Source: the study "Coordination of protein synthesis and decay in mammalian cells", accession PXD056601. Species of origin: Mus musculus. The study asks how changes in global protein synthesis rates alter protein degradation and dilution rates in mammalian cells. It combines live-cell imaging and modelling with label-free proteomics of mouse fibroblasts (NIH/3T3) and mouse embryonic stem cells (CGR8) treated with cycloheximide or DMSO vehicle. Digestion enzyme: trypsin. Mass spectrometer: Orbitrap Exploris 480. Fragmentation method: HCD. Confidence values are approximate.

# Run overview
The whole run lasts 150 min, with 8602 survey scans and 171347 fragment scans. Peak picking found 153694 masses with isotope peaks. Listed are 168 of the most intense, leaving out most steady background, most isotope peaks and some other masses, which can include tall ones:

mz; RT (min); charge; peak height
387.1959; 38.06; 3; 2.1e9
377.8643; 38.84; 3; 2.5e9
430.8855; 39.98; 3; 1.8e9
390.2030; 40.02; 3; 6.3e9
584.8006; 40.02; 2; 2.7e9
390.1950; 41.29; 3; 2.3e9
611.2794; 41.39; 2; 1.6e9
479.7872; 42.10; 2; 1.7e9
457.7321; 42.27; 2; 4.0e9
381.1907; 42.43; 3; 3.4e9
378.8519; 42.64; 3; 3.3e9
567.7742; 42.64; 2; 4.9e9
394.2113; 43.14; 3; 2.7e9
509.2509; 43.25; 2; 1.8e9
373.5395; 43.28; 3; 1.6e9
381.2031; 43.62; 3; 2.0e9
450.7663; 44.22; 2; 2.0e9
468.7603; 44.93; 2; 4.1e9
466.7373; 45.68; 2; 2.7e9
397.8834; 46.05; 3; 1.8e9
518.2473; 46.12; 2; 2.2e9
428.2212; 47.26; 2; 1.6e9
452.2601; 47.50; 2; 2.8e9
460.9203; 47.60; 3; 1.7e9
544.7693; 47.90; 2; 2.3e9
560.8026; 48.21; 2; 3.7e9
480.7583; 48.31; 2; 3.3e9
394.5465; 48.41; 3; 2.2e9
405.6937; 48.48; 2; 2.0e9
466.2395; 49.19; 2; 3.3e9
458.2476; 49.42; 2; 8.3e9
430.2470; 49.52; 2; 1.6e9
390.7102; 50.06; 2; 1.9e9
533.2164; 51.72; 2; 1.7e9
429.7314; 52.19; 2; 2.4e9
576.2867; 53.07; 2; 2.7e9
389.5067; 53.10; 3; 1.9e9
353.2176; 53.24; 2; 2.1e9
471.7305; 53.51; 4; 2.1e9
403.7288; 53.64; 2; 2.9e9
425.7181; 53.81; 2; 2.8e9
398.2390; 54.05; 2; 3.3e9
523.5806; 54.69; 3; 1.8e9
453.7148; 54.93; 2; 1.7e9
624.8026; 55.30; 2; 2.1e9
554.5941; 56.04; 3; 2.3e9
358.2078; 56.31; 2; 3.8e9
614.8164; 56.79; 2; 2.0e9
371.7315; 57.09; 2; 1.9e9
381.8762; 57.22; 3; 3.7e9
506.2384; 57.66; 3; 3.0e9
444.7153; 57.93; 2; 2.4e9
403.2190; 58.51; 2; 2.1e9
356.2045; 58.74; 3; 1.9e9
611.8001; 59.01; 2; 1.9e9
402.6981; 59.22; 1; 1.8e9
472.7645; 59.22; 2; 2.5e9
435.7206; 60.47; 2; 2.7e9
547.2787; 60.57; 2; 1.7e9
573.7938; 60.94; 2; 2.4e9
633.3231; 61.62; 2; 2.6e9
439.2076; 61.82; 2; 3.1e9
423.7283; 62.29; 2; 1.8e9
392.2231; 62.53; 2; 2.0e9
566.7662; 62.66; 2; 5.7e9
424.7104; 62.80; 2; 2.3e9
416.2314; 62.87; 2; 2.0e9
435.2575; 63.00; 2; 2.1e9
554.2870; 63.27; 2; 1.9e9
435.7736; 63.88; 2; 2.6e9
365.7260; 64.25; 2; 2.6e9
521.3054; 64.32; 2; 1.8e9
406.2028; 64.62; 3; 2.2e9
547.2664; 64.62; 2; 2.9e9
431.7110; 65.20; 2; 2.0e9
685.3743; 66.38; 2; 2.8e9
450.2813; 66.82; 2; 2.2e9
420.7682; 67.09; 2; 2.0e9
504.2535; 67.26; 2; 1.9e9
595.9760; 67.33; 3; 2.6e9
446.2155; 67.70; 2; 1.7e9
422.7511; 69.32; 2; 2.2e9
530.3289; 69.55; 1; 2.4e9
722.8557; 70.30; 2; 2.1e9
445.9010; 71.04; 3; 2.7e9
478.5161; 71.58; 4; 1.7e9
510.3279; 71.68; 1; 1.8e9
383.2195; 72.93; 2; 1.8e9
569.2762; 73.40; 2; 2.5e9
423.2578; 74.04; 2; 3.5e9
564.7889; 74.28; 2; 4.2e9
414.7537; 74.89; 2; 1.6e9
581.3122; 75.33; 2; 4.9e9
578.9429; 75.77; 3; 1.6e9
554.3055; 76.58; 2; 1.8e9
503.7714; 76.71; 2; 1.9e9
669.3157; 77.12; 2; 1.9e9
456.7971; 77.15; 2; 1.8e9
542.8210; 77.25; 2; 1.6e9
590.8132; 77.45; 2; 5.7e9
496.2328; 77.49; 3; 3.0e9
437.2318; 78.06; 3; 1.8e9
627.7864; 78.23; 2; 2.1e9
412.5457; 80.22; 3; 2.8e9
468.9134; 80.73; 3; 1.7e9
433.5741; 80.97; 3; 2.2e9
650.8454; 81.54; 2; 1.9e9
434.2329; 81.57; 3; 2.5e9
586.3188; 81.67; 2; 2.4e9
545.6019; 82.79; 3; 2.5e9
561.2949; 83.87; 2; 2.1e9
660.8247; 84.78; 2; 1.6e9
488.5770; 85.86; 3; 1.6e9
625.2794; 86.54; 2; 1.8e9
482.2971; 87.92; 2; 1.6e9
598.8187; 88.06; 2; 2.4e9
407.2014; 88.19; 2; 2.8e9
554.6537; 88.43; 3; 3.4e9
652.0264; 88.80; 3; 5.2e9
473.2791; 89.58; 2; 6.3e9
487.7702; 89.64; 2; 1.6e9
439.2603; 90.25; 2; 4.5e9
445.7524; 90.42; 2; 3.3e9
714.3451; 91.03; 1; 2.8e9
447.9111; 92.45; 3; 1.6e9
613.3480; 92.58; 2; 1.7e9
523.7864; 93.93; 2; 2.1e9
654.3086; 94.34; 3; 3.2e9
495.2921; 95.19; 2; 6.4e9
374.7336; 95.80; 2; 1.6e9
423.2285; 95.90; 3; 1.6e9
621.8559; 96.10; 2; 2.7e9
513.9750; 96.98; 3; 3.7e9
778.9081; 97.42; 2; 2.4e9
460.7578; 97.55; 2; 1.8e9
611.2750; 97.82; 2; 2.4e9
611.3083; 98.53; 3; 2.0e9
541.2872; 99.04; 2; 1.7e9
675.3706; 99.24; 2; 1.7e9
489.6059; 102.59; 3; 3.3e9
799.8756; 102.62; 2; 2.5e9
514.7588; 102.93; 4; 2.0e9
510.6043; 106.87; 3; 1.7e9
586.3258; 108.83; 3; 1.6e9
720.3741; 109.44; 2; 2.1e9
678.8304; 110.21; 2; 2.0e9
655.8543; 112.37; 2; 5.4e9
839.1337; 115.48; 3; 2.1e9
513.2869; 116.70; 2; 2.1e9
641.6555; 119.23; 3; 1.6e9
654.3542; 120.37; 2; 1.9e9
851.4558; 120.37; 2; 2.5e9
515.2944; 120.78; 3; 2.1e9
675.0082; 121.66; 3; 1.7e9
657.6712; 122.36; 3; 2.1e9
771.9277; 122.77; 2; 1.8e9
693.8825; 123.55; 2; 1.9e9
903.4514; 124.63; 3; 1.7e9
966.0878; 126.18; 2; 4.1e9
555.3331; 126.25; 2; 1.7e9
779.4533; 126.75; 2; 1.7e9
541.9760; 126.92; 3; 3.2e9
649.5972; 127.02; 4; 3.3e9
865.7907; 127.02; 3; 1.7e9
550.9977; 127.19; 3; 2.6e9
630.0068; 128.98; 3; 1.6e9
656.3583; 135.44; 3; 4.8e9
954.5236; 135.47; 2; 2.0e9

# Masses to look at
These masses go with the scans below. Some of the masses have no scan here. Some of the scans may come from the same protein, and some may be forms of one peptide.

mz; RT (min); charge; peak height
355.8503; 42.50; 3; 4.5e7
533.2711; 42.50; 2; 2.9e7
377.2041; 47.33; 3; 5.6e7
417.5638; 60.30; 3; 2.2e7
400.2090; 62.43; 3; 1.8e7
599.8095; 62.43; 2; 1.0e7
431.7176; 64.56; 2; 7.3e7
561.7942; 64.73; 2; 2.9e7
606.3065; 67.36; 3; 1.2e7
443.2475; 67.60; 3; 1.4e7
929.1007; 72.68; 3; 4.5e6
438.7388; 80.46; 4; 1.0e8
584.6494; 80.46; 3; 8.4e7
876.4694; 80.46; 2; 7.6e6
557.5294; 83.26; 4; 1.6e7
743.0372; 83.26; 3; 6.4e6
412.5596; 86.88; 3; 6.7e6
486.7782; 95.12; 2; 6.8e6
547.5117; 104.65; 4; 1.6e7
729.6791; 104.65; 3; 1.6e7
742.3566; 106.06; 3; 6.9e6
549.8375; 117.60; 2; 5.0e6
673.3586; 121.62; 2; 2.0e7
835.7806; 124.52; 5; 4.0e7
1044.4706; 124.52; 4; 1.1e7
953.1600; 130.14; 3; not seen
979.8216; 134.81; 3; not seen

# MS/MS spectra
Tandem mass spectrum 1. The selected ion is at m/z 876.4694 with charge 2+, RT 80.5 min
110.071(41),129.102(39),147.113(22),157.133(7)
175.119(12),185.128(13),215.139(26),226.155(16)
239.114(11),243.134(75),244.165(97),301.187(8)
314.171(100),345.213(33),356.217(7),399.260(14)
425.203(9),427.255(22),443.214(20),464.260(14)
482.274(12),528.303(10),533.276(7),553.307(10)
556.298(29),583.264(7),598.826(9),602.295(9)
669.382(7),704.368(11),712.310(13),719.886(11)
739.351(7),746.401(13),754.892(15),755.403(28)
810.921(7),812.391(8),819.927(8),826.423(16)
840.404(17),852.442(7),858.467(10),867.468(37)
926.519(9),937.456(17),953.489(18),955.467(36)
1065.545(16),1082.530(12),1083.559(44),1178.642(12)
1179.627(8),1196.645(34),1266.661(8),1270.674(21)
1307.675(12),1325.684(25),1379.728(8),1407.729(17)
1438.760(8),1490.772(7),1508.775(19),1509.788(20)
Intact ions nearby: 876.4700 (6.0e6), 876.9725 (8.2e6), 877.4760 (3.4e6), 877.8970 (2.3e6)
Labelled peaks:
| m/z | ion |
|---|---|
| 147.113 | y1 +K |
| 244.165 | y2 +P |
| 345.213 | y3 +T |
| 482.274 | y4 +H |
| 553.307 | y5 +A |
| 826.423 | y7 +C[+57.0215]L |
| 955.467 | y8 +E |
| 1083.559 | y9 +K |
| 1196.645 | y10 +L |
| 598.826 | y10^2 |
| 1325.684 | y11 +E |
| 1438.760 | y12 +L |
| 719.886 | y12^2 |
| 755.403 | y13^2 +A |
| 819.927 | y14^2 +E |
| 243.134 | b2 +LE |
| 314.171 | b3 +A |
| 427.255 | b4 +L |
| 556.298 | b5 +E |
| 669.382 | b6 +L |
| 926.519 | b8 +KE |
| 1270.674 | b11 +C[+57.0215]LA |
| 1407.729 | b12 +H |
| 704.368 | b12^2 |
| 1508.775 | b13 +T |
| 754.892 | b13^2 |
| 129.102 | y1-H2O |
| 226.155 | y2-H2O |
| 464.260 | y4-H2O |
| 937.456 | y8-H2O |
| 1065.545 | y9-H2O |
| 533.276 | y9-H2O^2 |
| 1178.642 | y10-H2O |
| 1179.627 | y10-NH3 |
| 1307.675 | y11-H2O |
| 746.401 | y13-H2O^2 |
| 810.921 | y14-H2O^2 |
| 1490.772 | b13-H2O |
| 215.139 | a2 |
| 399.260 | a4 |
| 528.303 | a5 |
| 1379.728 | a12 |
| 867.468 | parent-H2O^2 |
| 157.133 | AL-CO internal |
| 185.128 | AL internal |
| 239.114 | HT internal |
| 356.217 | LEL internal |
| 443.214 | EALE internal |
| 110.071 | immonium H |
| 1509.788 | b13 M+1 |
Candidate peptides: {"LEALELKEC[+57.0215]LAHTPK": "very high, 99%"}

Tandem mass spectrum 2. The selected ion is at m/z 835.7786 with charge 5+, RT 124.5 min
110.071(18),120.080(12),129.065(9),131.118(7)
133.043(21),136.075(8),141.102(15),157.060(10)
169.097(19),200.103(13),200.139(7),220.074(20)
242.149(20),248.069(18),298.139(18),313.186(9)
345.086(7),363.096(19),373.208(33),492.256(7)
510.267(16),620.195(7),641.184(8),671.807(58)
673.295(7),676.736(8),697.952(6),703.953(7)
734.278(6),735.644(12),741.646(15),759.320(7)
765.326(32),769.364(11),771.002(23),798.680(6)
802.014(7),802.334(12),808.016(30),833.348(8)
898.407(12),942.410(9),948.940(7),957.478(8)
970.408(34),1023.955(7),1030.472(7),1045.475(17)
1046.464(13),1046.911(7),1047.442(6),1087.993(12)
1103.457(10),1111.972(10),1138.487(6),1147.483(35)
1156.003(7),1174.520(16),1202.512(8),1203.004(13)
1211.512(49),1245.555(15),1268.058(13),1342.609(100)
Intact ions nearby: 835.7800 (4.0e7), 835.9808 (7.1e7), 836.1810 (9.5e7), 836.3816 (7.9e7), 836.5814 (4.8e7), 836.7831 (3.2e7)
Labelled peaks:
| m/z | ion |
|---|---|
| 373.208 | y3 +PEK |
| 510.267 | y4 +H |
| 769.364 | y6 +C[+57.0215]V |
| 898.407 | y7 +E |
| 1045.475 | y8 +F |
| 1174.520 | y9 +E |
| 1245.555 | y10 +A |
| 1342.609 | y11 +P |
| 671.807 | y11^2 |
| 248.069 | b2 +C[+57.0215]S |
| 363.096 | b3 +D |
| 641.184 | b5 +YD |
| 620.195 | b11^2 |
| 676.736 | b12^2 +L |
| 703.953 | b19^3 |
| 1111.972 | b20^2 +L |
| 741.646 | b20^3 |
| 1147.483 | b21^2 +A |
| 765.326 | b21^3 |
| 1211.512 | b22^2 +Q |
| 808.016 | b22^3 |
| 1268.058 | b23^2 +L |
| 492.256 | y4-H2O |
| 345.086 | b3-H2O |
| 1138.487 | b21-H2O^2 |
| 1202.512 | b22-H2O^2 |
| 1203.004 | b22-NH3^2 |
| 133.043 | a1 |
| 220.074 | a2 |
| 141.102 | PA-CO internal |
| 169.097 | PA internal |
| 200.103 | AQ internal |
| 242.149 | QL internal |
| 298.139 | PAE internal |
| 313.186 | LAQ internal |
| 734.278 | PAEFEC[+57.0215] internal |
| 110.071 | immonium H |
| 120.080 | immonium F |
| 136.075 | immonium Y |
Candidate peptides: {"C[+57.0215]SDYDSDGSHDLIGTFHTTLAQLQAVPAEFEC[+57.0215]VHPEK": "very high, 99%"}

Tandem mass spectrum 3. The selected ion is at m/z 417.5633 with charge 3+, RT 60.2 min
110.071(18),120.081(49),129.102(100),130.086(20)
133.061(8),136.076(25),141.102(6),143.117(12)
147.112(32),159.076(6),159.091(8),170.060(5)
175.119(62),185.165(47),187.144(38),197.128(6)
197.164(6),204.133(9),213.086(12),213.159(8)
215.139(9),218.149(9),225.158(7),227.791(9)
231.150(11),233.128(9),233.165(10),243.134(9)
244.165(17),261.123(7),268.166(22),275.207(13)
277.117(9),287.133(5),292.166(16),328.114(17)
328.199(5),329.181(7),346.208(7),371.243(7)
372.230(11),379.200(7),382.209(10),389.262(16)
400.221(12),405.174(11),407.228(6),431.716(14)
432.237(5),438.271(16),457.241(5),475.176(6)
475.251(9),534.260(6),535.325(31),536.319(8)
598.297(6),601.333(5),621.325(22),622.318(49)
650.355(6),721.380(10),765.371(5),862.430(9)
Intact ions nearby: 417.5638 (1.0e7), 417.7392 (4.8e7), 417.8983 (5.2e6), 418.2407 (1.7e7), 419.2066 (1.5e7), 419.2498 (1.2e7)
Labelled peaks:
| m/z | ion |
|---|---|
| 147.112 | y1 +K |
| 275.207 | y2 +K |
| 438.271 | y3 +Y |
| 535.325 | y4 +P |
| 268.166 | y4^2 |
| 650.355 | y5 +D |
| 765.371 | y6 +D |
| 862.430 | y7 +P |
| 431.716 | y7^2 |
| 601.333 | b5 |
| 129.102 | y1-H2O |
| 130.086 | y1-NH3 |
| 225.158 | b2-NH3 |
| 371.243 | b3-H2O |
| 372.230 | b3-NH3 |
| 292.166 | b5-H2O^2 |
| 328.114 | PDD internal |
| 120.081 | immonium F |
| 136.076 | immonium Y |
Candidate peptides: {"KLFPDDPYKK": "very high, 99%"}

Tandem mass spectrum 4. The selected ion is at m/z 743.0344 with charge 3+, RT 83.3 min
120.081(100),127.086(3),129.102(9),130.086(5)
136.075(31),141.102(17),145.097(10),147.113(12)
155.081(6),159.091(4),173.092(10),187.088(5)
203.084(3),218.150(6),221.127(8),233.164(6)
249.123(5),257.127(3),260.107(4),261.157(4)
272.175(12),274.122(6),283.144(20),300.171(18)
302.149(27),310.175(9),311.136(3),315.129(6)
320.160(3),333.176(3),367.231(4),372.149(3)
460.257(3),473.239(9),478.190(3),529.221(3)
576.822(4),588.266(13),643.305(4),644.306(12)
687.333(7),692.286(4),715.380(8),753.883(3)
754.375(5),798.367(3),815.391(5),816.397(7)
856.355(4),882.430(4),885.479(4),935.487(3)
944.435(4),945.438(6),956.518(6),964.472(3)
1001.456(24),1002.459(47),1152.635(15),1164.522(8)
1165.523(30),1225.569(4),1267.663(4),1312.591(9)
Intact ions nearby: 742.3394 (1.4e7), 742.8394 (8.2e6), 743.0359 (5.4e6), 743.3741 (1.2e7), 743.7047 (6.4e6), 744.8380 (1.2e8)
Labelled peaks:
| m/z | ion |
|---|---|
| 147.113 | y1 +K |
| 218.150 | y2 +A |
| 333.176 | y3 +D |
| 885.479 | y8 |
| 956.518 | y9 +A |
| 1152.635 | y11 +PV |
| 576.822 | y11^2 |
| 1267.663 | y12 +D |
| 964.472 | y18^2 |
| 300.171 | b2 +LW |
| 129.102 | y1-H2O |
| 130.086 | y1-NH3 |
| 753.883 | y14-NH3^2 |
| 272.175 | a2 |
| 159.091 | immonium W |
Candidate peptides: {"LWMAAMQQDPVASSHKIDAK": "high, 90%"}
Probable second peptide in the scan: ATFYGEQVDYYK (2+, m/z 742.34): b2 173.092, y2 310.175, b3 320.160, y3 473.239, y4 588.266, y5 687.333, y6 815.391, y7 944.435, y8 1001.456, y9 1164.522

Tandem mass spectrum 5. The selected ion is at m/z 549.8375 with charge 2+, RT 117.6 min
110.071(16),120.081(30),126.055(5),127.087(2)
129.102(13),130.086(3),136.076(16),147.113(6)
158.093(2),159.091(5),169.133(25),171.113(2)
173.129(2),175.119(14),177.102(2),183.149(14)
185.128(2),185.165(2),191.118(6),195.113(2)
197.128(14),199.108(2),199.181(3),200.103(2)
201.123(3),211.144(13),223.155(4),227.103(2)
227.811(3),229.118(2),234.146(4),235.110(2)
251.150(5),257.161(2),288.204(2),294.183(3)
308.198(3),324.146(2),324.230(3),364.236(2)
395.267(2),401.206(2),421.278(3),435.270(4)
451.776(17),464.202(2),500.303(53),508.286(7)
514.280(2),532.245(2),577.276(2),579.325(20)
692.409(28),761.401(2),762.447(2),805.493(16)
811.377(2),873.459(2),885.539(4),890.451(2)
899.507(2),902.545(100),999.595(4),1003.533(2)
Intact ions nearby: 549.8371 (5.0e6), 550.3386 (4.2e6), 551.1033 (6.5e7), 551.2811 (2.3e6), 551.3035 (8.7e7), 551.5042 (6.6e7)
Labelled peaks:
| m/z | ion |
|---|---|
| 175.119 | y1 +R |
| 508.286 | y4 +SFV |
| 579.325 | y5 +A |
| 692.409 | y6 +I |
| 805.493 | y7 +L |
| 902.545 | y8 +P |
| 451.776 | y8^2 |
| 999.595 | y9 +P |
| 500.303 | y9^2 |
| 197.128 | b2 +VP |
| 294.183 | b3 +P |
| 158.093 | y1-NH3 |
| 257.161 | y2-NH3 |
| 169.133 | a2 |
| 183.149 | PL-CO internal |
| 185.128 | IA internal |
| 195.113 | PP internal |
| 211.144 | PL internal |
| 235.110 | SF internal |
| 308.198 | PPL internal |
| 324.230 | PLI internal |
| 395.267 | PLIA internal |
| 421.278 | PPLI internal |
| 120.081 | immonium F |
Candidate peptides: {"VPPLIASFVR": "very high, 99%"}

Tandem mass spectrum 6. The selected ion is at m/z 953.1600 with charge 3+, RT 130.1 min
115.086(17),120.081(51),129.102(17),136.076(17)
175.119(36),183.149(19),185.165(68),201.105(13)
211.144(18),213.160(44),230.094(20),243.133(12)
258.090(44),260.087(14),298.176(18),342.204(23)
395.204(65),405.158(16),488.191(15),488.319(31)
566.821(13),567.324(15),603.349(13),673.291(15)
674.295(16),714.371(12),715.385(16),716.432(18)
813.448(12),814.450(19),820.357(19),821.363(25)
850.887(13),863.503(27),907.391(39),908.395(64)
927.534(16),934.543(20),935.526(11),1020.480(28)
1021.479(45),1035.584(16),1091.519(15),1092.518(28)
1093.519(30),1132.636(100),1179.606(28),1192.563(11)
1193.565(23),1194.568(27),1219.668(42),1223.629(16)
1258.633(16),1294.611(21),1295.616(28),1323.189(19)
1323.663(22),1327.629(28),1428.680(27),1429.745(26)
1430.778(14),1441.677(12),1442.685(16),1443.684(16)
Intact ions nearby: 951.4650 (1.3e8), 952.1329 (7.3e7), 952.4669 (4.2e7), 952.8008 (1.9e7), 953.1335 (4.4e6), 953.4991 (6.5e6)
Labelled peaks:
| m/z | ion |
|---|---|
| 175.119 | y1 +R |
| 488.319 | y4 +SIL |
| 603.349 | y5 +D |
| 716.432 | y6 +I |
| 863.503 | y7 +F |
| 934.543 | y8 +A |
| 1035.584 | y9 +T |
| 1132.636 | y10 +P |
| 566.821 | y10^2 |
| 1219.668 | y11 +S |
| 1179.606 | y22^2 |
| 1258.633 | y24^2 +AS |
| 213.160 | b2 +VL |
| 342.204 | b3 +E |
| 1327.629 | b13 |
| 1428.680 | b14 +T |
| 814.450 | y15-H2O^2 |
| 185.165 | a2 |
| 183.149 | PL-CO internal |
| 211.144 | PL internal |
| 243.133 | LE internal |
| 298.176 | PLS internal |
| 120.081 | immonium F |
| 567.324 | y10^2 M+1 |
Candidate peptides: {"VLEASPGRPSSMDTPLSPTAFIDSILR": "very high, 99%"}

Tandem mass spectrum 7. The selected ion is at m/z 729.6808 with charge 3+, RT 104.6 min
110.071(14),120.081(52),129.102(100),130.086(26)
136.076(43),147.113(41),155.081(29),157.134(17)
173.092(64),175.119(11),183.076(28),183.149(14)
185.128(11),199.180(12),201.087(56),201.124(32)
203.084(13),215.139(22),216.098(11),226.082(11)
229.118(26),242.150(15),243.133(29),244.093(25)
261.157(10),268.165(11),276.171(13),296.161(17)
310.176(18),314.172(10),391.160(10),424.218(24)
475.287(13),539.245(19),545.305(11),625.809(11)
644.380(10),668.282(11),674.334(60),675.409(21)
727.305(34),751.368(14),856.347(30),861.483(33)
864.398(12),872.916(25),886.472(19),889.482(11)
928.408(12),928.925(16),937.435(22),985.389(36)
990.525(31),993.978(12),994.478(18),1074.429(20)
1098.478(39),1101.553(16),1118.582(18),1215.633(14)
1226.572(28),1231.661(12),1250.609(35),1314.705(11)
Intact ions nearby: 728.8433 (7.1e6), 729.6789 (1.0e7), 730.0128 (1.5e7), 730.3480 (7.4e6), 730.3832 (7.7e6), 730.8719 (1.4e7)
Labelled peaks:
| m/z | ion |
|---|---|
| 147.113 | y1 +K |
| 310.176 | y2 +Y |
| 424.218 | y3 +N |
| 539.245 | y4 +D |
| 727.305 | y6 +GM |
| 856.347 | y7 +E |
| 985.389 | y8 +E |
| 1098.478 | y9 +L |
| 1226.572 | y10 +K |
| 751.368 | y12^2 +FK |
| 872.916 | y14^2 +NE |
| 937.435 | y15^2 +E |
| 993.978 | y16^2 +L |
| 201.087 | b2 +EA |
| 314.172 | b3 +L |
| 129.102 | y1-H2O |
| 130.086 | y1-NH3 |
| 864.398 | y14-NH3^2 |
| 928.925 | y15-NH3^2 |
| 183.076 | b2-H2O |
| 296.161 | b3-H2O |
| 668.282 | b6-H2O |
| 173.092 | a2 |
| 157.134 | AL-CO internal |
| 185.128 | AL internal |
| 215.139 | LE-CO internal |
| 216.098 | EN-CO internal |
| 226.082 | EN-H2O internal |
| 243.133 | LE internal |
| 244.093 | EN internal |
| 276.171 | FK internal |
| 391.160 | NEF internal |
| 120.081 | immonium F |
| 136.076 | immonium Y |
| 994.478 | y16^2 M+1 |
Candidate peptides: {"EALENEFKKLEEGMDNYK": "very high, 99%"}

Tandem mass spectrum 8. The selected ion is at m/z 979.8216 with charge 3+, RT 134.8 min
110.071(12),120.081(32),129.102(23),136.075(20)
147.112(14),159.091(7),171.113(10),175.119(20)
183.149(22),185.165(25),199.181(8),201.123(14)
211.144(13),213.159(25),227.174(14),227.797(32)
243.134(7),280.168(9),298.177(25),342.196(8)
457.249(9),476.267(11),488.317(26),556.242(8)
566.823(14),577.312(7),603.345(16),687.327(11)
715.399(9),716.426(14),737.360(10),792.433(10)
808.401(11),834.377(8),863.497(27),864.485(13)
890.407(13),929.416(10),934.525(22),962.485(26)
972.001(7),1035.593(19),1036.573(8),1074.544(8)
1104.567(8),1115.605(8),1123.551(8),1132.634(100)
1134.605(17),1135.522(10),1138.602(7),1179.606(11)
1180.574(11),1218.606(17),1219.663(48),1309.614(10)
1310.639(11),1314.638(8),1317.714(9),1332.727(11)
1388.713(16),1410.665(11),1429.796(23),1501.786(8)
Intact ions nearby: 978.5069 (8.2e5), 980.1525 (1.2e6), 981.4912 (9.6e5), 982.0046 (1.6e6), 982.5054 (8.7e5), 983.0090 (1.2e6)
Compared with scan 6, this peptide measures about 79.98 Da heavier. The peaks in common include that scan's y6, y7, y8, y9, y10, y10^2, y11 and y22^2.
Labelled peaks:
| m/z | ion |
|---|---|
| 175.119 | y1 +R |
| 488.317 | y4 +SIL |
| 603.345 | y5 +D |
| 716.426 | y6 +I |
| 863.497 | y7 +F |
| 934.525 | y8 +A |
| 1035.593 | y9 +T |
| 1132.634 | y10 +P |
| 566.823 | y10^2 |
| 1219.663 | y11 +S |
| 1429.796 | y13 +PL |
| 715.399 | y13^2 |
| 1179.606 | y22^2 |
| 213.159 | b2 +VL |
| 890.407 | b8 |
| 1115.605 | y10-NH3 |
| 792.433 | b8-H3PO4 |
| 1309.614 | b13-H3PO4 |
| 1410.665 | b14-H3PO4 |
| 185.165 | a2 |
| 183.149 | PL-CO internal |
| 199.181 | IL-CO internal |
| 201.123 | LS internal |
| 211.144 | PL internal |
| 227.174 | IL internal |
| 243.134 | LE internal |
| 298.177 | PLS internal |
| 120.081 | immonium F |
Candidate peptides: {"VLEAS[+79.9663]PGRPSSMDTPLSPTAFIDSILR": "high, 95%"}

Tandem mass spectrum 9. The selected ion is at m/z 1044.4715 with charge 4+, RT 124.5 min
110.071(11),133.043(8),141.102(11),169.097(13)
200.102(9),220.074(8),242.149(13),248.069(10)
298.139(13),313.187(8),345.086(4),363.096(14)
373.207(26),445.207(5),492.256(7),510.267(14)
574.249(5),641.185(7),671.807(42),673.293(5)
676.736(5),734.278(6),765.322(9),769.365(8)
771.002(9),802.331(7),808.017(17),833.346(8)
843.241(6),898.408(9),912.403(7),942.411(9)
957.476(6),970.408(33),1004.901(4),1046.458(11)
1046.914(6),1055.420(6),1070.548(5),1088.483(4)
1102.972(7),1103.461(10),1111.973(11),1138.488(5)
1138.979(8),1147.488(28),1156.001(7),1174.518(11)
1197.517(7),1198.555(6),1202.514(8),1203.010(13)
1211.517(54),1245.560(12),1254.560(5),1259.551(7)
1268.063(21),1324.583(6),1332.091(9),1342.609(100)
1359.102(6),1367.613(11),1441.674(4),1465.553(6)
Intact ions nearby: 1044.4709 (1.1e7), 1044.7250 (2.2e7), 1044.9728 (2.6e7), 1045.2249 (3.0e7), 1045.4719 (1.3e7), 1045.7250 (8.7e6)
Same neutral mass as scan 2, at another charge and at about the same time. Shared peaks include that scan's y3, y4, y6, y7, y9, y10, y11 and y11^2.
Labelled peaks:
| m/z | ion |
|---|---|
| 373.207 | y3 +PEK |
| 510.267 | y4 +H |
| 769.365 | y6 +C[+57.0215]V |
| 898.408 | y7 +E |
| 1174.518 | y9 +EF |
| 1245.560 | y10 +A |
| 1342.609 | y11 +P |
| 671.807 | y11^2 |
| 1441.674 | y12 +V |
| 248.069 | b2 +C[+57.0215]S |
| 363.096 | b3 +D |
| 641.185 | b5 +YD |
| 843.241 | b7 +SD |
| 676.736 | b12^2 |
| 1465.553 | b13 +I |
| 1004.901 | b18^2 |
| 1055.420 | b19^2 +T |
| 1111.973 | b20^2 +L |
| 1147.488 | b21^2 +A |
| 765.322 | b21^3 |
| 1211.517 | b22^2 +Q |
| 808.017 | b22^3 |
| 1268.063 | b23^2 +L |
| 1332.091 | b24^2 +Q |
| 1367.613 | b25^2 +A |
| 492.256 | y4-H2O |
| 1324.583 | y11-H2O |
| 345.086 | b3-H2O |
| 1102.972 | b20-H2O^2 |
| 1138.488 | b21-H2O^2 |
| 1202.514 | b22-H2O^2 |
| 1203.010 | b22-NH3^2 |
| 1259.551 | b23-NH3^2 |
| 1359.102 | b25-NH3^2 |
| 133.043 | a1 |
| 220.074 | a2 |
| 141.102 | PA-CO internal |
| 169.097 | PA internal |
| 200.102 | AQ internal |
| 242.149 | QL internal |
| 298.139 | PAE internal |
| 313.187 | LAQ internal |
| 445.207 | PAEF internal |
| 574.249 | PAEFE internal |
| 734.278 | PAEFEC[+57.0215] internal |
| 110.071 | immonium H |
Candidate peptides: {"C[+57.0215]SDYDSDGSHDLIGTFHTTLAQLQAVPAEFEC[+57.0215]VHPEK": "very high, 99%"}

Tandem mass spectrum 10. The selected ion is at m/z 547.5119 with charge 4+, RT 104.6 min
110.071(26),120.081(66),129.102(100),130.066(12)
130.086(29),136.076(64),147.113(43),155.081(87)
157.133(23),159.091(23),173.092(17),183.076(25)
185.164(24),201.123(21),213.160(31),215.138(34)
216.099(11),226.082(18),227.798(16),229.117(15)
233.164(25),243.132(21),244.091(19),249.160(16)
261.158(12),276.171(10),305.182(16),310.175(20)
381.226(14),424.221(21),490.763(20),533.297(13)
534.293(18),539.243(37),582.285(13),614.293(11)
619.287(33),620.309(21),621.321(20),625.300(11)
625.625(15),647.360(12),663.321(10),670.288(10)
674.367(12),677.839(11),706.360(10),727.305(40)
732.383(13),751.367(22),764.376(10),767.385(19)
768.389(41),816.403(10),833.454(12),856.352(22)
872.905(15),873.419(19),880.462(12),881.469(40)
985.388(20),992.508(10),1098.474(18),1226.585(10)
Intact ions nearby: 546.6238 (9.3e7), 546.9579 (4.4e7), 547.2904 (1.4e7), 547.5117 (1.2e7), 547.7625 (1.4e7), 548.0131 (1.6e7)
The same neutral mass as scan 7, in a different charge state and at about the same time. Recurring here: scan 7's y4, y6, y7, y8, y9, y10, y12^2 and y14^2.
Labelled peaks:
| m/z | ion |
|---|---|
| 147.113 | y1 +K |
| 310.175 | y2 +Y |
| 424.221 | y3 +N |
| 539.243 | y4 +D |
| 670.288 | y5 +M |
| 727.305 | y6 +G |
| 856.352 | y7 +E |
| 985.388 | y8 +E |
| 1098.474 | y9 +L |
| 1226.585 | y10 +K |
| 677.839 | y11^2 +K |
| 751.367 | y12^2 +F |
| 872.905 | y14^2 +NE |
| 582.285 | y14^3 |
| 625.300 | y15^3 +E |
| 129.102 | y1-H2O |
| 130.086 | y1-NH3 |
| 183.076 | b2-H2O |
| 873.419 | b15-H2O^2 |
| 173.092 | a2 |
| 120.081 | immonium F |
| 136.076 | immonium Y |
Candidate peptides: {"EALENEFKKLEEGMDNYK": "very high, 99%"}

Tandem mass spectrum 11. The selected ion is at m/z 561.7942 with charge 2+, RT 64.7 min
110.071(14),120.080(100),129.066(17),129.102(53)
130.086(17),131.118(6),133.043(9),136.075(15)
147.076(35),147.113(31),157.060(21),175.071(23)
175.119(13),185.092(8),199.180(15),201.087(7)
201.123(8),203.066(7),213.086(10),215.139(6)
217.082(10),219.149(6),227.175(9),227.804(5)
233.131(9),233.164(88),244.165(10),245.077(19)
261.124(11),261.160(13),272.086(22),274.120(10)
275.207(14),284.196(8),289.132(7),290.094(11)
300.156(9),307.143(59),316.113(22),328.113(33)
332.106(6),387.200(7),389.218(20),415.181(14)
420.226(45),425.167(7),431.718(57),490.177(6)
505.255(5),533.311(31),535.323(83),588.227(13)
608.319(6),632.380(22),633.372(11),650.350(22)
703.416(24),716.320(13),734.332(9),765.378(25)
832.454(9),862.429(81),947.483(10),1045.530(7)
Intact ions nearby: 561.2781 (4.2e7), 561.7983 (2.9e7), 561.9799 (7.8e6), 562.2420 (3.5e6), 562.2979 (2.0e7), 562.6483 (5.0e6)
Compared with scan 3, this peptide measures about 128.09 Da lighter. Shared peaks include scan 3's y1, y2, y4, y5, y6, y7 and y7^2.
Labelled peaks:
| m/z | ion |
|---|---|
| 147.113 | y1 +K |
| 275.207 | y2 +K |
| 535.323 | y4 +PY |
| 650.350 | y5 +D |
| 765.378 | y6 +D |
| 862.429 | y7 +P |
| 431.718 | y7^2 |
| 505.255 | y8^2 +F |
| 261.160 | b2 +LF |
| 129.102 | y1-H2O |
| 130.086 | y1-NH3 |
| 233.164 | a2 |
| 185.092 | PD-CO internal |
| 213.086 | PD internal |
| 261.124 | PY internal |
| 328.113 | PDD internal |
| 389.218 | PYK internal |
| 425.167 | PDDP internal |
| 588.227 | PDDPY internal |
| 716.320 | PDDPYK internal |
| 120.080 | immonium F |
| 136.075 | immonium Y |
Candidate peptides: {"LFPDDPYKK": "very high, 99%"}

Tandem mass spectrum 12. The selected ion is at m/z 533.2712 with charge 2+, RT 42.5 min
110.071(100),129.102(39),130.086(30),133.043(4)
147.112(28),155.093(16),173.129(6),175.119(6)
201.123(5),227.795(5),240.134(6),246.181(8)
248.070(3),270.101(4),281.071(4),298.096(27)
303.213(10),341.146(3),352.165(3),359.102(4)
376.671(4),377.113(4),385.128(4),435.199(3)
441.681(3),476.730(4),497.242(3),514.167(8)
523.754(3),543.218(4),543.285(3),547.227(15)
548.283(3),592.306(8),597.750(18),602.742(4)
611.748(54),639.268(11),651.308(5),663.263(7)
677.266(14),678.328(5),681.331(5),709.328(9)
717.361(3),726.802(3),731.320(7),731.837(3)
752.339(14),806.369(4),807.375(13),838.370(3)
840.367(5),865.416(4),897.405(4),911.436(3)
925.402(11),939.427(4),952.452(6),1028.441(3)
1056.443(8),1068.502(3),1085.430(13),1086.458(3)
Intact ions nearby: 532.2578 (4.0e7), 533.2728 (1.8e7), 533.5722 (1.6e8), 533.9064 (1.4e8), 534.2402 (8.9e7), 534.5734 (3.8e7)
Labelled peaks:
| m/z | ion |
|---|---|
| 175.119 | y1 +R |
| 303.213 | y2 +K |
| 592.306 | y5 +SSD |
| 752.339 | y6 +C[+57.0215] |
| 376.671 | y6^2 |
| 865.416 | y7 +I |
| 952.452 | y8 +S |
| 476.730 | y8^2 |
| 201.123 | b2 +IS |
| 173.129 | a2 |
| 133.043 | immonium C(cam) |
Candidate peptides: {"ISIC[+57.0215]SSDKR": "high, 90%"}

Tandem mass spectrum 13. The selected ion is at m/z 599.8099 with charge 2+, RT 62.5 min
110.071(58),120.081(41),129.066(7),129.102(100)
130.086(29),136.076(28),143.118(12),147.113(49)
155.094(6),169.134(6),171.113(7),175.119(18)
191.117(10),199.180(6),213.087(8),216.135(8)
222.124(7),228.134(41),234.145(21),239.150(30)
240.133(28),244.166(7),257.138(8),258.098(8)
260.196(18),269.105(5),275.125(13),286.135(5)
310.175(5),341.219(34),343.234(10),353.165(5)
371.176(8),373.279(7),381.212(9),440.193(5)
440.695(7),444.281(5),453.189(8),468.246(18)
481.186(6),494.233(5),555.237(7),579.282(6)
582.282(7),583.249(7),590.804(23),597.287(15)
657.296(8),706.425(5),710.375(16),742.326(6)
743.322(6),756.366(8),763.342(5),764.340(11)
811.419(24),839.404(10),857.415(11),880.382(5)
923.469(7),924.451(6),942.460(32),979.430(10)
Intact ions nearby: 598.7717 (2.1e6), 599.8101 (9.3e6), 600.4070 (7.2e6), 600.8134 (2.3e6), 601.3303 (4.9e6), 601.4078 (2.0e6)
Labelled peaks:
| m/z | ion |
|---|---|
| 147.113 | y1 +K |
| 234.145 | y2 +S |
| 381.212 | y3 +F |
| 468.246 | y4 +S |
| 597.287 | y5 +E |
| 710.375 | y6 +L |
| 811.419 | y7 +T |
| 942.460 | y8 +M |
| 129.102 | y1-H2O |
| 130.086 | y1-NH3 |
| 216.135 | y2-H2O |
| 579.282 | y5-H2O |
| 924.451 | y8-H2O |
| 239.150 | b2-H2O |
| 240.133 | b2-NH3 |
| 371.176 | b3-NH3 |
| 590.804 | parent-H2O^2 |
| 120.081 | immonium F |
Candidate peptides: {"QKMTLESFSK": "very high, 99%"}
Probable second peptide in the scan: GAIDHYVTPVK (2+, m/z 600.32): b2 129.066, y3 343.234, y4 444.281, b5 494.233, b6 657.296, b7 756.366, b8 857.415

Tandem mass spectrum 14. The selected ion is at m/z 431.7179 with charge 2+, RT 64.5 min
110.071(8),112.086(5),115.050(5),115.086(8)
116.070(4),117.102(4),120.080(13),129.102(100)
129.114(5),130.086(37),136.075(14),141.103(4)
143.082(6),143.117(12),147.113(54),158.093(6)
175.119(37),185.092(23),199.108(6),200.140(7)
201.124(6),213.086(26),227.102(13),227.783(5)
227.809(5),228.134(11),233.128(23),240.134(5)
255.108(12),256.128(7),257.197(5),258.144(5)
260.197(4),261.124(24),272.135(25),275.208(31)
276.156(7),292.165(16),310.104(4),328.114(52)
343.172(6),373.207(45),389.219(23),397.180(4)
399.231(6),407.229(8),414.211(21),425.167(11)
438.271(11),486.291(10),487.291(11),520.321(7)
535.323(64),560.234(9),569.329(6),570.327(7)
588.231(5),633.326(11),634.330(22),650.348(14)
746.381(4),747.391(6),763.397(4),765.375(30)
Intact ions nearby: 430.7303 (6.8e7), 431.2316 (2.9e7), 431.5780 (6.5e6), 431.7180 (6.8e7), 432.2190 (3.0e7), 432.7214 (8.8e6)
Against scan 11, this peptide measures about 260.15 Da lighter. Recurring here: scan 11's y1, y2, y4, y5 and y6.
Labelled peaks:
| m/z | ion |
|---|---|
| 147.113 | y1 +K |
| 275.208 | y2 +K |
| 438.271 | y3 +Y |
| 535.323 | y4 +P |
| 650.348 | y5 +D |
| 765.375 | y6 +D |
| 213.086 | b2 +PD |
| 328.114 | b3 +D |
| 425.167 | b4 +P |
| 588.231 | b5 +Y |
| 129.102 | y1-H2O |
| 130.086 | y1-NH3 |
| 257.197 | y2-H2O |
| 633.326 | y5-NH3 |
| 310.104 | b3-H2O |
| 185.092 | a2 |
| 560.234 | a5 |
| 389.219 | PYK internal |
| 136.075 | immonium Y |
Candidate peptides: {"PDDPYKK": "very high, 99%"}

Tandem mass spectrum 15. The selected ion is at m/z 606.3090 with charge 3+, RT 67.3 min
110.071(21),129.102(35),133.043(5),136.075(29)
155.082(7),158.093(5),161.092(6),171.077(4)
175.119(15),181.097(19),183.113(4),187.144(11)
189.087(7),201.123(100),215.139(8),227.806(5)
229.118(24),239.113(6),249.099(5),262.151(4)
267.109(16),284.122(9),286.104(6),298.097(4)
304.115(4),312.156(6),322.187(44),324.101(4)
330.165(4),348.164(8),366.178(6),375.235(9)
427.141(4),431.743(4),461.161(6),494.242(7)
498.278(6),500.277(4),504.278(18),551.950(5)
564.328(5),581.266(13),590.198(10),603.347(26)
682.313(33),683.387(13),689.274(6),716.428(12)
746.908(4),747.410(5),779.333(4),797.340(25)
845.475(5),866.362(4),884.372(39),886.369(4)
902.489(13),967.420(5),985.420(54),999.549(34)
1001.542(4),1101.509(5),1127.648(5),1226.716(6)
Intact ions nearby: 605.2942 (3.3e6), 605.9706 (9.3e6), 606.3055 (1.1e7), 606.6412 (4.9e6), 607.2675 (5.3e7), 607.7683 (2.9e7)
Labelled peaks: no ion series assigned
Candidate peptides: unassigned
Part of the spectrum fits: DITSDTSGDFR (2+, m/z 607.27): y1 175.119, b2 229.118, y2 322.187, b3 330.165, y5 581.266, y6 682.313, y7 797.340, y8 884.372, y9 985.420

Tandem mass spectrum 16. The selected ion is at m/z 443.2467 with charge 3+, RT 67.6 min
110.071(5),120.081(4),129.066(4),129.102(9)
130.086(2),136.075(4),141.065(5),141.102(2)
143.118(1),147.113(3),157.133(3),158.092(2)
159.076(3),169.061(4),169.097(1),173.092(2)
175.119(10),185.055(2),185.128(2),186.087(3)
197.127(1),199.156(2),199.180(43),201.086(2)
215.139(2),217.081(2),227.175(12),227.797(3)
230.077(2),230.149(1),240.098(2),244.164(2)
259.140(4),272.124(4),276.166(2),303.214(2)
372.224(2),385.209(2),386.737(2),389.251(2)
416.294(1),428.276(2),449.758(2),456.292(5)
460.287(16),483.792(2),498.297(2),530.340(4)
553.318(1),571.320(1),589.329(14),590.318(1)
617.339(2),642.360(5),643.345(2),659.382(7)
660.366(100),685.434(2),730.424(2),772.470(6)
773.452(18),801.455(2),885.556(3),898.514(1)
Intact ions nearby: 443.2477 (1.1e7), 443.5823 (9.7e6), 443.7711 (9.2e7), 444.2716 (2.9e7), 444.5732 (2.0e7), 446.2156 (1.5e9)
Labelled peaks:
| m/z | ion |
|---|---|
| 175.119 | y1 +R |
| 303.214 | y2 +K |
| 416.294 | y3 +I |
| 530.340 | y4 +N |
| 659.382 | y5 +E |
| 772.470 | y6 +L |
| 386.737 | y6^2 |
| 885.556 | y7 +L |
| 186.087 | b2 +GQ |
| 642.360 | y5-NH3 |
| 169.061 | b2-NH3 |
| 158.092 | a2 |
Candidate peptides: {"GQEQLLENIKR": "high, 90%"}
Probable second peptide in the scan: IIAEALTR (2+, m/z 443.77): b2 227.175, y2 276.166, y3 389.251, y4 460.287, y5 589.329, y6 660.366, y7 773.452

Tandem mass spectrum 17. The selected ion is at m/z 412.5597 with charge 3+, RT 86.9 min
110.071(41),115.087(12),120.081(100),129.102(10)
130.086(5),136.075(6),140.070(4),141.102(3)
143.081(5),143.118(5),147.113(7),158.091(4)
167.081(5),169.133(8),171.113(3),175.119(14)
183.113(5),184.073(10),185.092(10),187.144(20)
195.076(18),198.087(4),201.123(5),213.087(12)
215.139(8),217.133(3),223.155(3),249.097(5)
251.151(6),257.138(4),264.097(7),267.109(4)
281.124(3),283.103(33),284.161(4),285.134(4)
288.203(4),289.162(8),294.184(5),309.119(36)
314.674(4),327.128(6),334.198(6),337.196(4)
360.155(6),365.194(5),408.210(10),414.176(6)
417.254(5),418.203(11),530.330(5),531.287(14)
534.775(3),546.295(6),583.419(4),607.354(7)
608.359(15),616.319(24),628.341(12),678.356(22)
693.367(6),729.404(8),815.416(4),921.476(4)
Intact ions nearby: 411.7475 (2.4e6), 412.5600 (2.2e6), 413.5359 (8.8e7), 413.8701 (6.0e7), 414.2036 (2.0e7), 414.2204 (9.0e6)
Labelled peaks:
| m/z | ion |
|---|---|
| 175.119 | y1 +R |
| 616.319 | y5 |
| 729.404 | y6 +L |
| 143.081 | b2 +AA |
| 158.091 | y1-NH3 |
| 115.087 | a2 |
| 110.071 | immonium H |
Candidate peptides: {"AAGGLHLPSWAR": "low, 55%"}
Probable second peptide in the scan: APFDLFENRK (3+, m/z 412.88): y1 147.113, y3 417.254, y4 546.295, y5 693.367, y7 921.476

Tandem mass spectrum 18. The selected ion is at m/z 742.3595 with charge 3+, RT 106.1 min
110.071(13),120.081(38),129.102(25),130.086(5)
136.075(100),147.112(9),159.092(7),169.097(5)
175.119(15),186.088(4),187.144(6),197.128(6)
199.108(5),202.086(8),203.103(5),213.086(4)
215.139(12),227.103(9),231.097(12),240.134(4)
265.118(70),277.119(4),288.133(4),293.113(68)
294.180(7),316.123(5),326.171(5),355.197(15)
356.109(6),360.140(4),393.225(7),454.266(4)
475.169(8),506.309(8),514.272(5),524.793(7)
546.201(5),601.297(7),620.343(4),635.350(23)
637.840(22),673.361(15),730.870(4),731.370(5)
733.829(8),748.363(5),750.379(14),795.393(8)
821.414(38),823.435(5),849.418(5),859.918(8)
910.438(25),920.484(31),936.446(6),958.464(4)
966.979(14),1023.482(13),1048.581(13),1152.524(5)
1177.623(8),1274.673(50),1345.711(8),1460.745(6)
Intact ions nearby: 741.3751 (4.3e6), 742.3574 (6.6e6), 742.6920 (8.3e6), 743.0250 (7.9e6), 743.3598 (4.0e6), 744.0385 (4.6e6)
Labelled peaks:
| m/z | ion |
|---|---|
| 175.119 | y1 +R |
| 393.225 | y3 +AF |
| 506.309 | y4 +I |
| 635.350 | y5 +E |
| 750.379 | y6 +D |
| 821.414 | y7 +A |
| 920.484 | y8 +V |
| 1048.581 | y9 +K |
| 524.793 | y9^2 |
| 1177.623 | y10 +E |
| 1274.673 | y11 +P |
| 637.840 | y11^2 |
| 1345.711 | y12 +A |
| 673.361 | y12^2 |
| 1460.745 | y13 +D |
| 730.870 | y13^2 |
| 795.393 | y14^2 +E |
| 859.918 | y15^2 +E |
| 910.438 | y16^2 +T |
| 966.979 | y17^2 +I |
| 293.113 | b2 +YE |
| 958.464 | y17-NH3^2 |
| 265.118 | a2 |
| 169.097 | AP internal |
| 187.144 | IT-CO internal |
| 197.128 | IT-H2O internal |
| 199.108 | PE-CO internal |
| 203.103 | TE-CO internal |
| 213.086 | TE-H2O internal |
| 215.139 | IT internal |
| 227.103 | PE internal |
| 231.097 | TE internal |
| 355.197 | PEK internal |
| 360.140 | TEE internal |
| 454.266 | PEKV internal |
| 475.169 | TEED internal |
| 120.081 | immonium F |
| 136.075 | immonium Y |
| 731.370 | y13^2 M+1 |
Candidate peptides: {"YEITEEDAPEKVADEIAFR": "very high, 99%"}

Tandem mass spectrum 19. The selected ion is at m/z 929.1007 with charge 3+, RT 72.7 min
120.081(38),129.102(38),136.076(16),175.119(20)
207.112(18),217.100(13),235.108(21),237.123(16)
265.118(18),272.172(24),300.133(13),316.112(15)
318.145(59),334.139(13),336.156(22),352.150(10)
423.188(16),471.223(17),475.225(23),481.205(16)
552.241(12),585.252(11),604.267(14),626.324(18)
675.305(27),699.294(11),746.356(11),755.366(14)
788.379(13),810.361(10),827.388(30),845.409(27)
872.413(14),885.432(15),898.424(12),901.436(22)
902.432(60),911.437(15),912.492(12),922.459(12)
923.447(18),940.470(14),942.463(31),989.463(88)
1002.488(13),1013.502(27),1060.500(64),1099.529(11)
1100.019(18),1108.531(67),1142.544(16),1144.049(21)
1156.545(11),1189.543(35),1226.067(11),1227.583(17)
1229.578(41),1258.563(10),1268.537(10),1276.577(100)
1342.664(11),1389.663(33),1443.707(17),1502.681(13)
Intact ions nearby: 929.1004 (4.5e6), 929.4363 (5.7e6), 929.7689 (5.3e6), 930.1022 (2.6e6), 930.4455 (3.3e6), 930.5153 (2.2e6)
Labelled peaks:
| m/z | ion |
|---|---|
| 175.119 | y1 +R |
| 475.225 | y4 +NGE |
| 604.267 | y5 +E |
| 675.305 | y6 +A |
| 788.379 | y7 +L |
| 845.409 | y8 +G |
| 902.432 | y9 +G |
| 989.463 | y10 +S |
| 1060.500 | y11 +A |
| 1189.543 | y12 +E |
| 1276.577 | y13 +S |
| 1389.663 | y14 +L |
| 1002.488 | y19^2 |
| 1108.531 | y21^2 +PD |
| 1144.049 | y22^2 +A |
| 235.108 | b2 +FS |
| 336.156 | b3 +T |
| 1268.537 | b11 |
| 755.366 | b13^2 +KL |
| 1258.563 | y13-H2O |
| 872.413 | y17-NH3^2 |
| 1099.529 | y21-H2O^2 |
| 1100.019 | y21-NH3^2 |
| 217.100 | b2-H2O |
| 318.145 | b3-H2O |
| 481.205 | b4-H2O |
| 552.241 | b5-H2O |
| 746.356 | b13-H2O^2 |
| 207.112 | a2 |
| 237.123 | TY-CO internal |
| 265.118 | TY internal |
| 334.139 | STY-H2O internal |
| 352.150 | STY internal |
| 423.188 | STYA internal |
| 585.252 | PDKDE internal |
| 699.294 | PDKDEN internal |
| 120.081 | immonium F |
| 136.076 | immonium Y |
Candidate peptides: {"FSTYAPDKDENKLSEASGGLAENGER": "very high, 99%"}

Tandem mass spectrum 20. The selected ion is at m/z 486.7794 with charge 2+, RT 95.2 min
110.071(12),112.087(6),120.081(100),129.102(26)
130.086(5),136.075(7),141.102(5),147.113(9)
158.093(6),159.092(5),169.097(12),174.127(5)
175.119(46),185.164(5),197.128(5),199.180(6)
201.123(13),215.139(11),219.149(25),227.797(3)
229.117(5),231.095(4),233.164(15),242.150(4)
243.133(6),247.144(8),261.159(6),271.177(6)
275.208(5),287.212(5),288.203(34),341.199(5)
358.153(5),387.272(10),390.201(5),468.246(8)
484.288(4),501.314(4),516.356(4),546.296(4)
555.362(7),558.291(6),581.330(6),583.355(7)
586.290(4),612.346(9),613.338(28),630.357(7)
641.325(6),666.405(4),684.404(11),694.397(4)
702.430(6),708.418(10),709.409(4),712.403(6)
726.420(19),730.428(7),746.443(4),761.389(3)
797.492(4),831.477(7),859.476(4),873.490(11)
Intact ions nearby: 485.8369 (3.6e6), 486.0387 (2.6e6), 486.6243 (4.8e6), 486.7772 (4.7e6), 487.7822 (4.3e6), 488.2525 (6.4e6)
Labelled peaks:
| m/z | ion |
|---|---|
| 175.119 | y1 +R |
| 288.203 | y2 +L |
| 387.272 | y3 +V |
| 501.314 | y5 +GG |
| 630.357 | y6 +E |
| 873.490 | y8 +SR |
| 586.290 | b6 |
| 158.093 | y1-NH3 |
| 271.177 | y2-NH3 |
| 484.288 | y5-NH3 |
| 612.346 | y6-H2O |
| 169.097 | b2-H2O |
| 112.087 | immonium R-NH3 |
Candidate peptides: {"VSREGGVLR": "high, 85%"}

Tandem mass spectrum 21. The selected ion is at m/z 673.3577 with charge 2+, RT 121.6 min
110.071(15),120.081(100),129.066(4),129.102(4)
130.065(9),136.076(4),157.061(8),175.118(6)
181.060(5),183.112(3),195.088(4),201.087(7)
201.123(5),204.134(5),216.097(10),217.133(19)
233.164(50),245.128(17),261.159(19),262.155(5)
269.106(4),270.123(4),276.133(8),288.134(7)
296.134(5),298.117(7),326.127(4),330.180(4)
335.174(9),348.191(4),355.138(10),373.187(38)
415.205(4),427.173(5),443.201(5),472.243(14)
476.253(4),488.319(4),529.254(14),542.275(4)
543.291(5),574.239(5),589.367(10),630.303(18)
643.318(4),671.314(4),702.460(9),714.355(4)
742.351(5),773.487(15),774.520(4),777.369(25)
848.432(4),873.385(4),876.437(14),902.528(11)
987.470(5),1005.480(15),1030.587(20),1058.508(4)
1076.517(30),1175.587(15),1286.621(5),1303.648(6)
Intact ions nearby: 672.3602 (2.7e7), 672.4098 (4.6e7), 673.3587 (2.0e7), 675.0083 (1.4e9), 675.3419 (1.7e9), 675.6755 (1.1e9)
Labelled peaks:
| m/z | ion |
|---|---|
| 175.118 | y1 +R |
| 488.319 | y4 +SLI |
| 589.367 | y5 +T |
| 773.487 | y7 +AL |
| 902.528 | y8 +E |
| 1030.587 | y10 +GA |
| 1058.508 | b10 |
| 298.117 | b2-H2O |
| 355.138 | b3-H2O |
| 288.134 | a2 |
Candidate peptides: {"EWGAEALTSLIR": "high, 90%"}

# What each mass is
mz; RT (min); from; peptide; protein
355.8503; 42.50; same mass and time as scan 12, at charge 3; ISIC[+57.0215]SSDKR; Hdac1
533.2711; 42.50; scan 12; ISIC[+57.0215]SSDKR; Hdac1
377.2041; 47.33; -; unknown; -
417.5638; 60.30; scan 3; KLFPDDPYKK; Gsto1
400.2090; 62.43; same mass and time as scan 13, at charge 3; QKMTLESFSK; Gsto1
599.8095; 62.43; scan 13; QKMTLESFSK; Gsto1
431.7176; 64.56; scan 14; PDDPYKK; Gsto1
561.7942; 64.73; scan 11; LFPDDPYKK; Gsto1
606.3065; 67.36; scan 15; unknown; -
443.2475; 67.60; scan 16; GQEQLLENIKR; Hsf1
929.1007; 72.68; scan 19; FSTYAPDKDENKLSEASGGLAENGER; Zc3h15
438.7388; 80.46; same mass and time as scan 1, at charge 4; LEALELKEC[+57.0215]LAHTPK; Gsto1
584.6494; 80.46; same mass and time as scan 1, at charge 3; LEALELKEC[+57.0215]LAHTPK; Gsto1
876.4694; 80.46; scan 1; LEALELKEC[+57.0215]LAHTPK; Gsto1
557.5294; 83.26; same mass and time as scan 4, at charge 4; LWMAAMQQDPVASSHKIDAK; Gsto1
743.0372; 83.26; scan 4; LWMAAMQQDPVASSHKIDAK; Gsto1
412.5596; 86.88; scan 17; AAGGLHLPSWAR (uncertain); Kiaa2013, if the peptide is right
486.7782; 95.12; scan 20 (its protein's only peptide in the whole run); VSREGGVLR; Isyna1 (rests on one peptide)
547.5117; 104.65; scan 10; EALENEFKKLEEGMDNYK; Gsto1
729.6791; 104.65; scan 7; EALENEFKKLEEGMDNYK; Gsto1
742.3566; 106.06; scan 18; YEITEEDAPEKVADEIAFR; Phax
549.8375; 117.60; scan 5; VPPLIASFVR; Gsto1
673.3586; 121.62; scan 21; EWGAEALTSLIR; Mon2
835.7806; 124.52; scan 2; C[+57.0215]SDYDSDGSHDLIGTFHTTLAQLQAVPAEFEC[+57.0215]VHPEK; Cpne1
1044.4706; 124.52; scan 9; C[+57.0215]SDYDSDGSHDLIGTFHTTLAQLQAVPAEFEC[+57.0215]VHPEK; Cpne1
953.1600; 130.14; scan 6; VLEASPGRPSSMDTPLSPTAFIDSILR; Hsf1
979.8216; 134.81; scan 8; VLEAS[+79.9663]PGRPSSMDTPLSPTAFIDSILR; Hsf1

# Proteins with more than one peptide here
- Scans 1, 3, 4, 5, 7, 10, 11, 13 and 14: 8 peptides of Glutathione S-transferase omega-1 (Gsto1, O09131). These scans cover residues 101-110, 113-132, 144-161, 183-197 and 200-219 of its 240 residues.
- Scans 6, 8 and 16: 2 peptides of Heat shock factor protein 1 (Hsf1, P38532). These scans cover residues 107-117 and 310-336 of its 525 residues.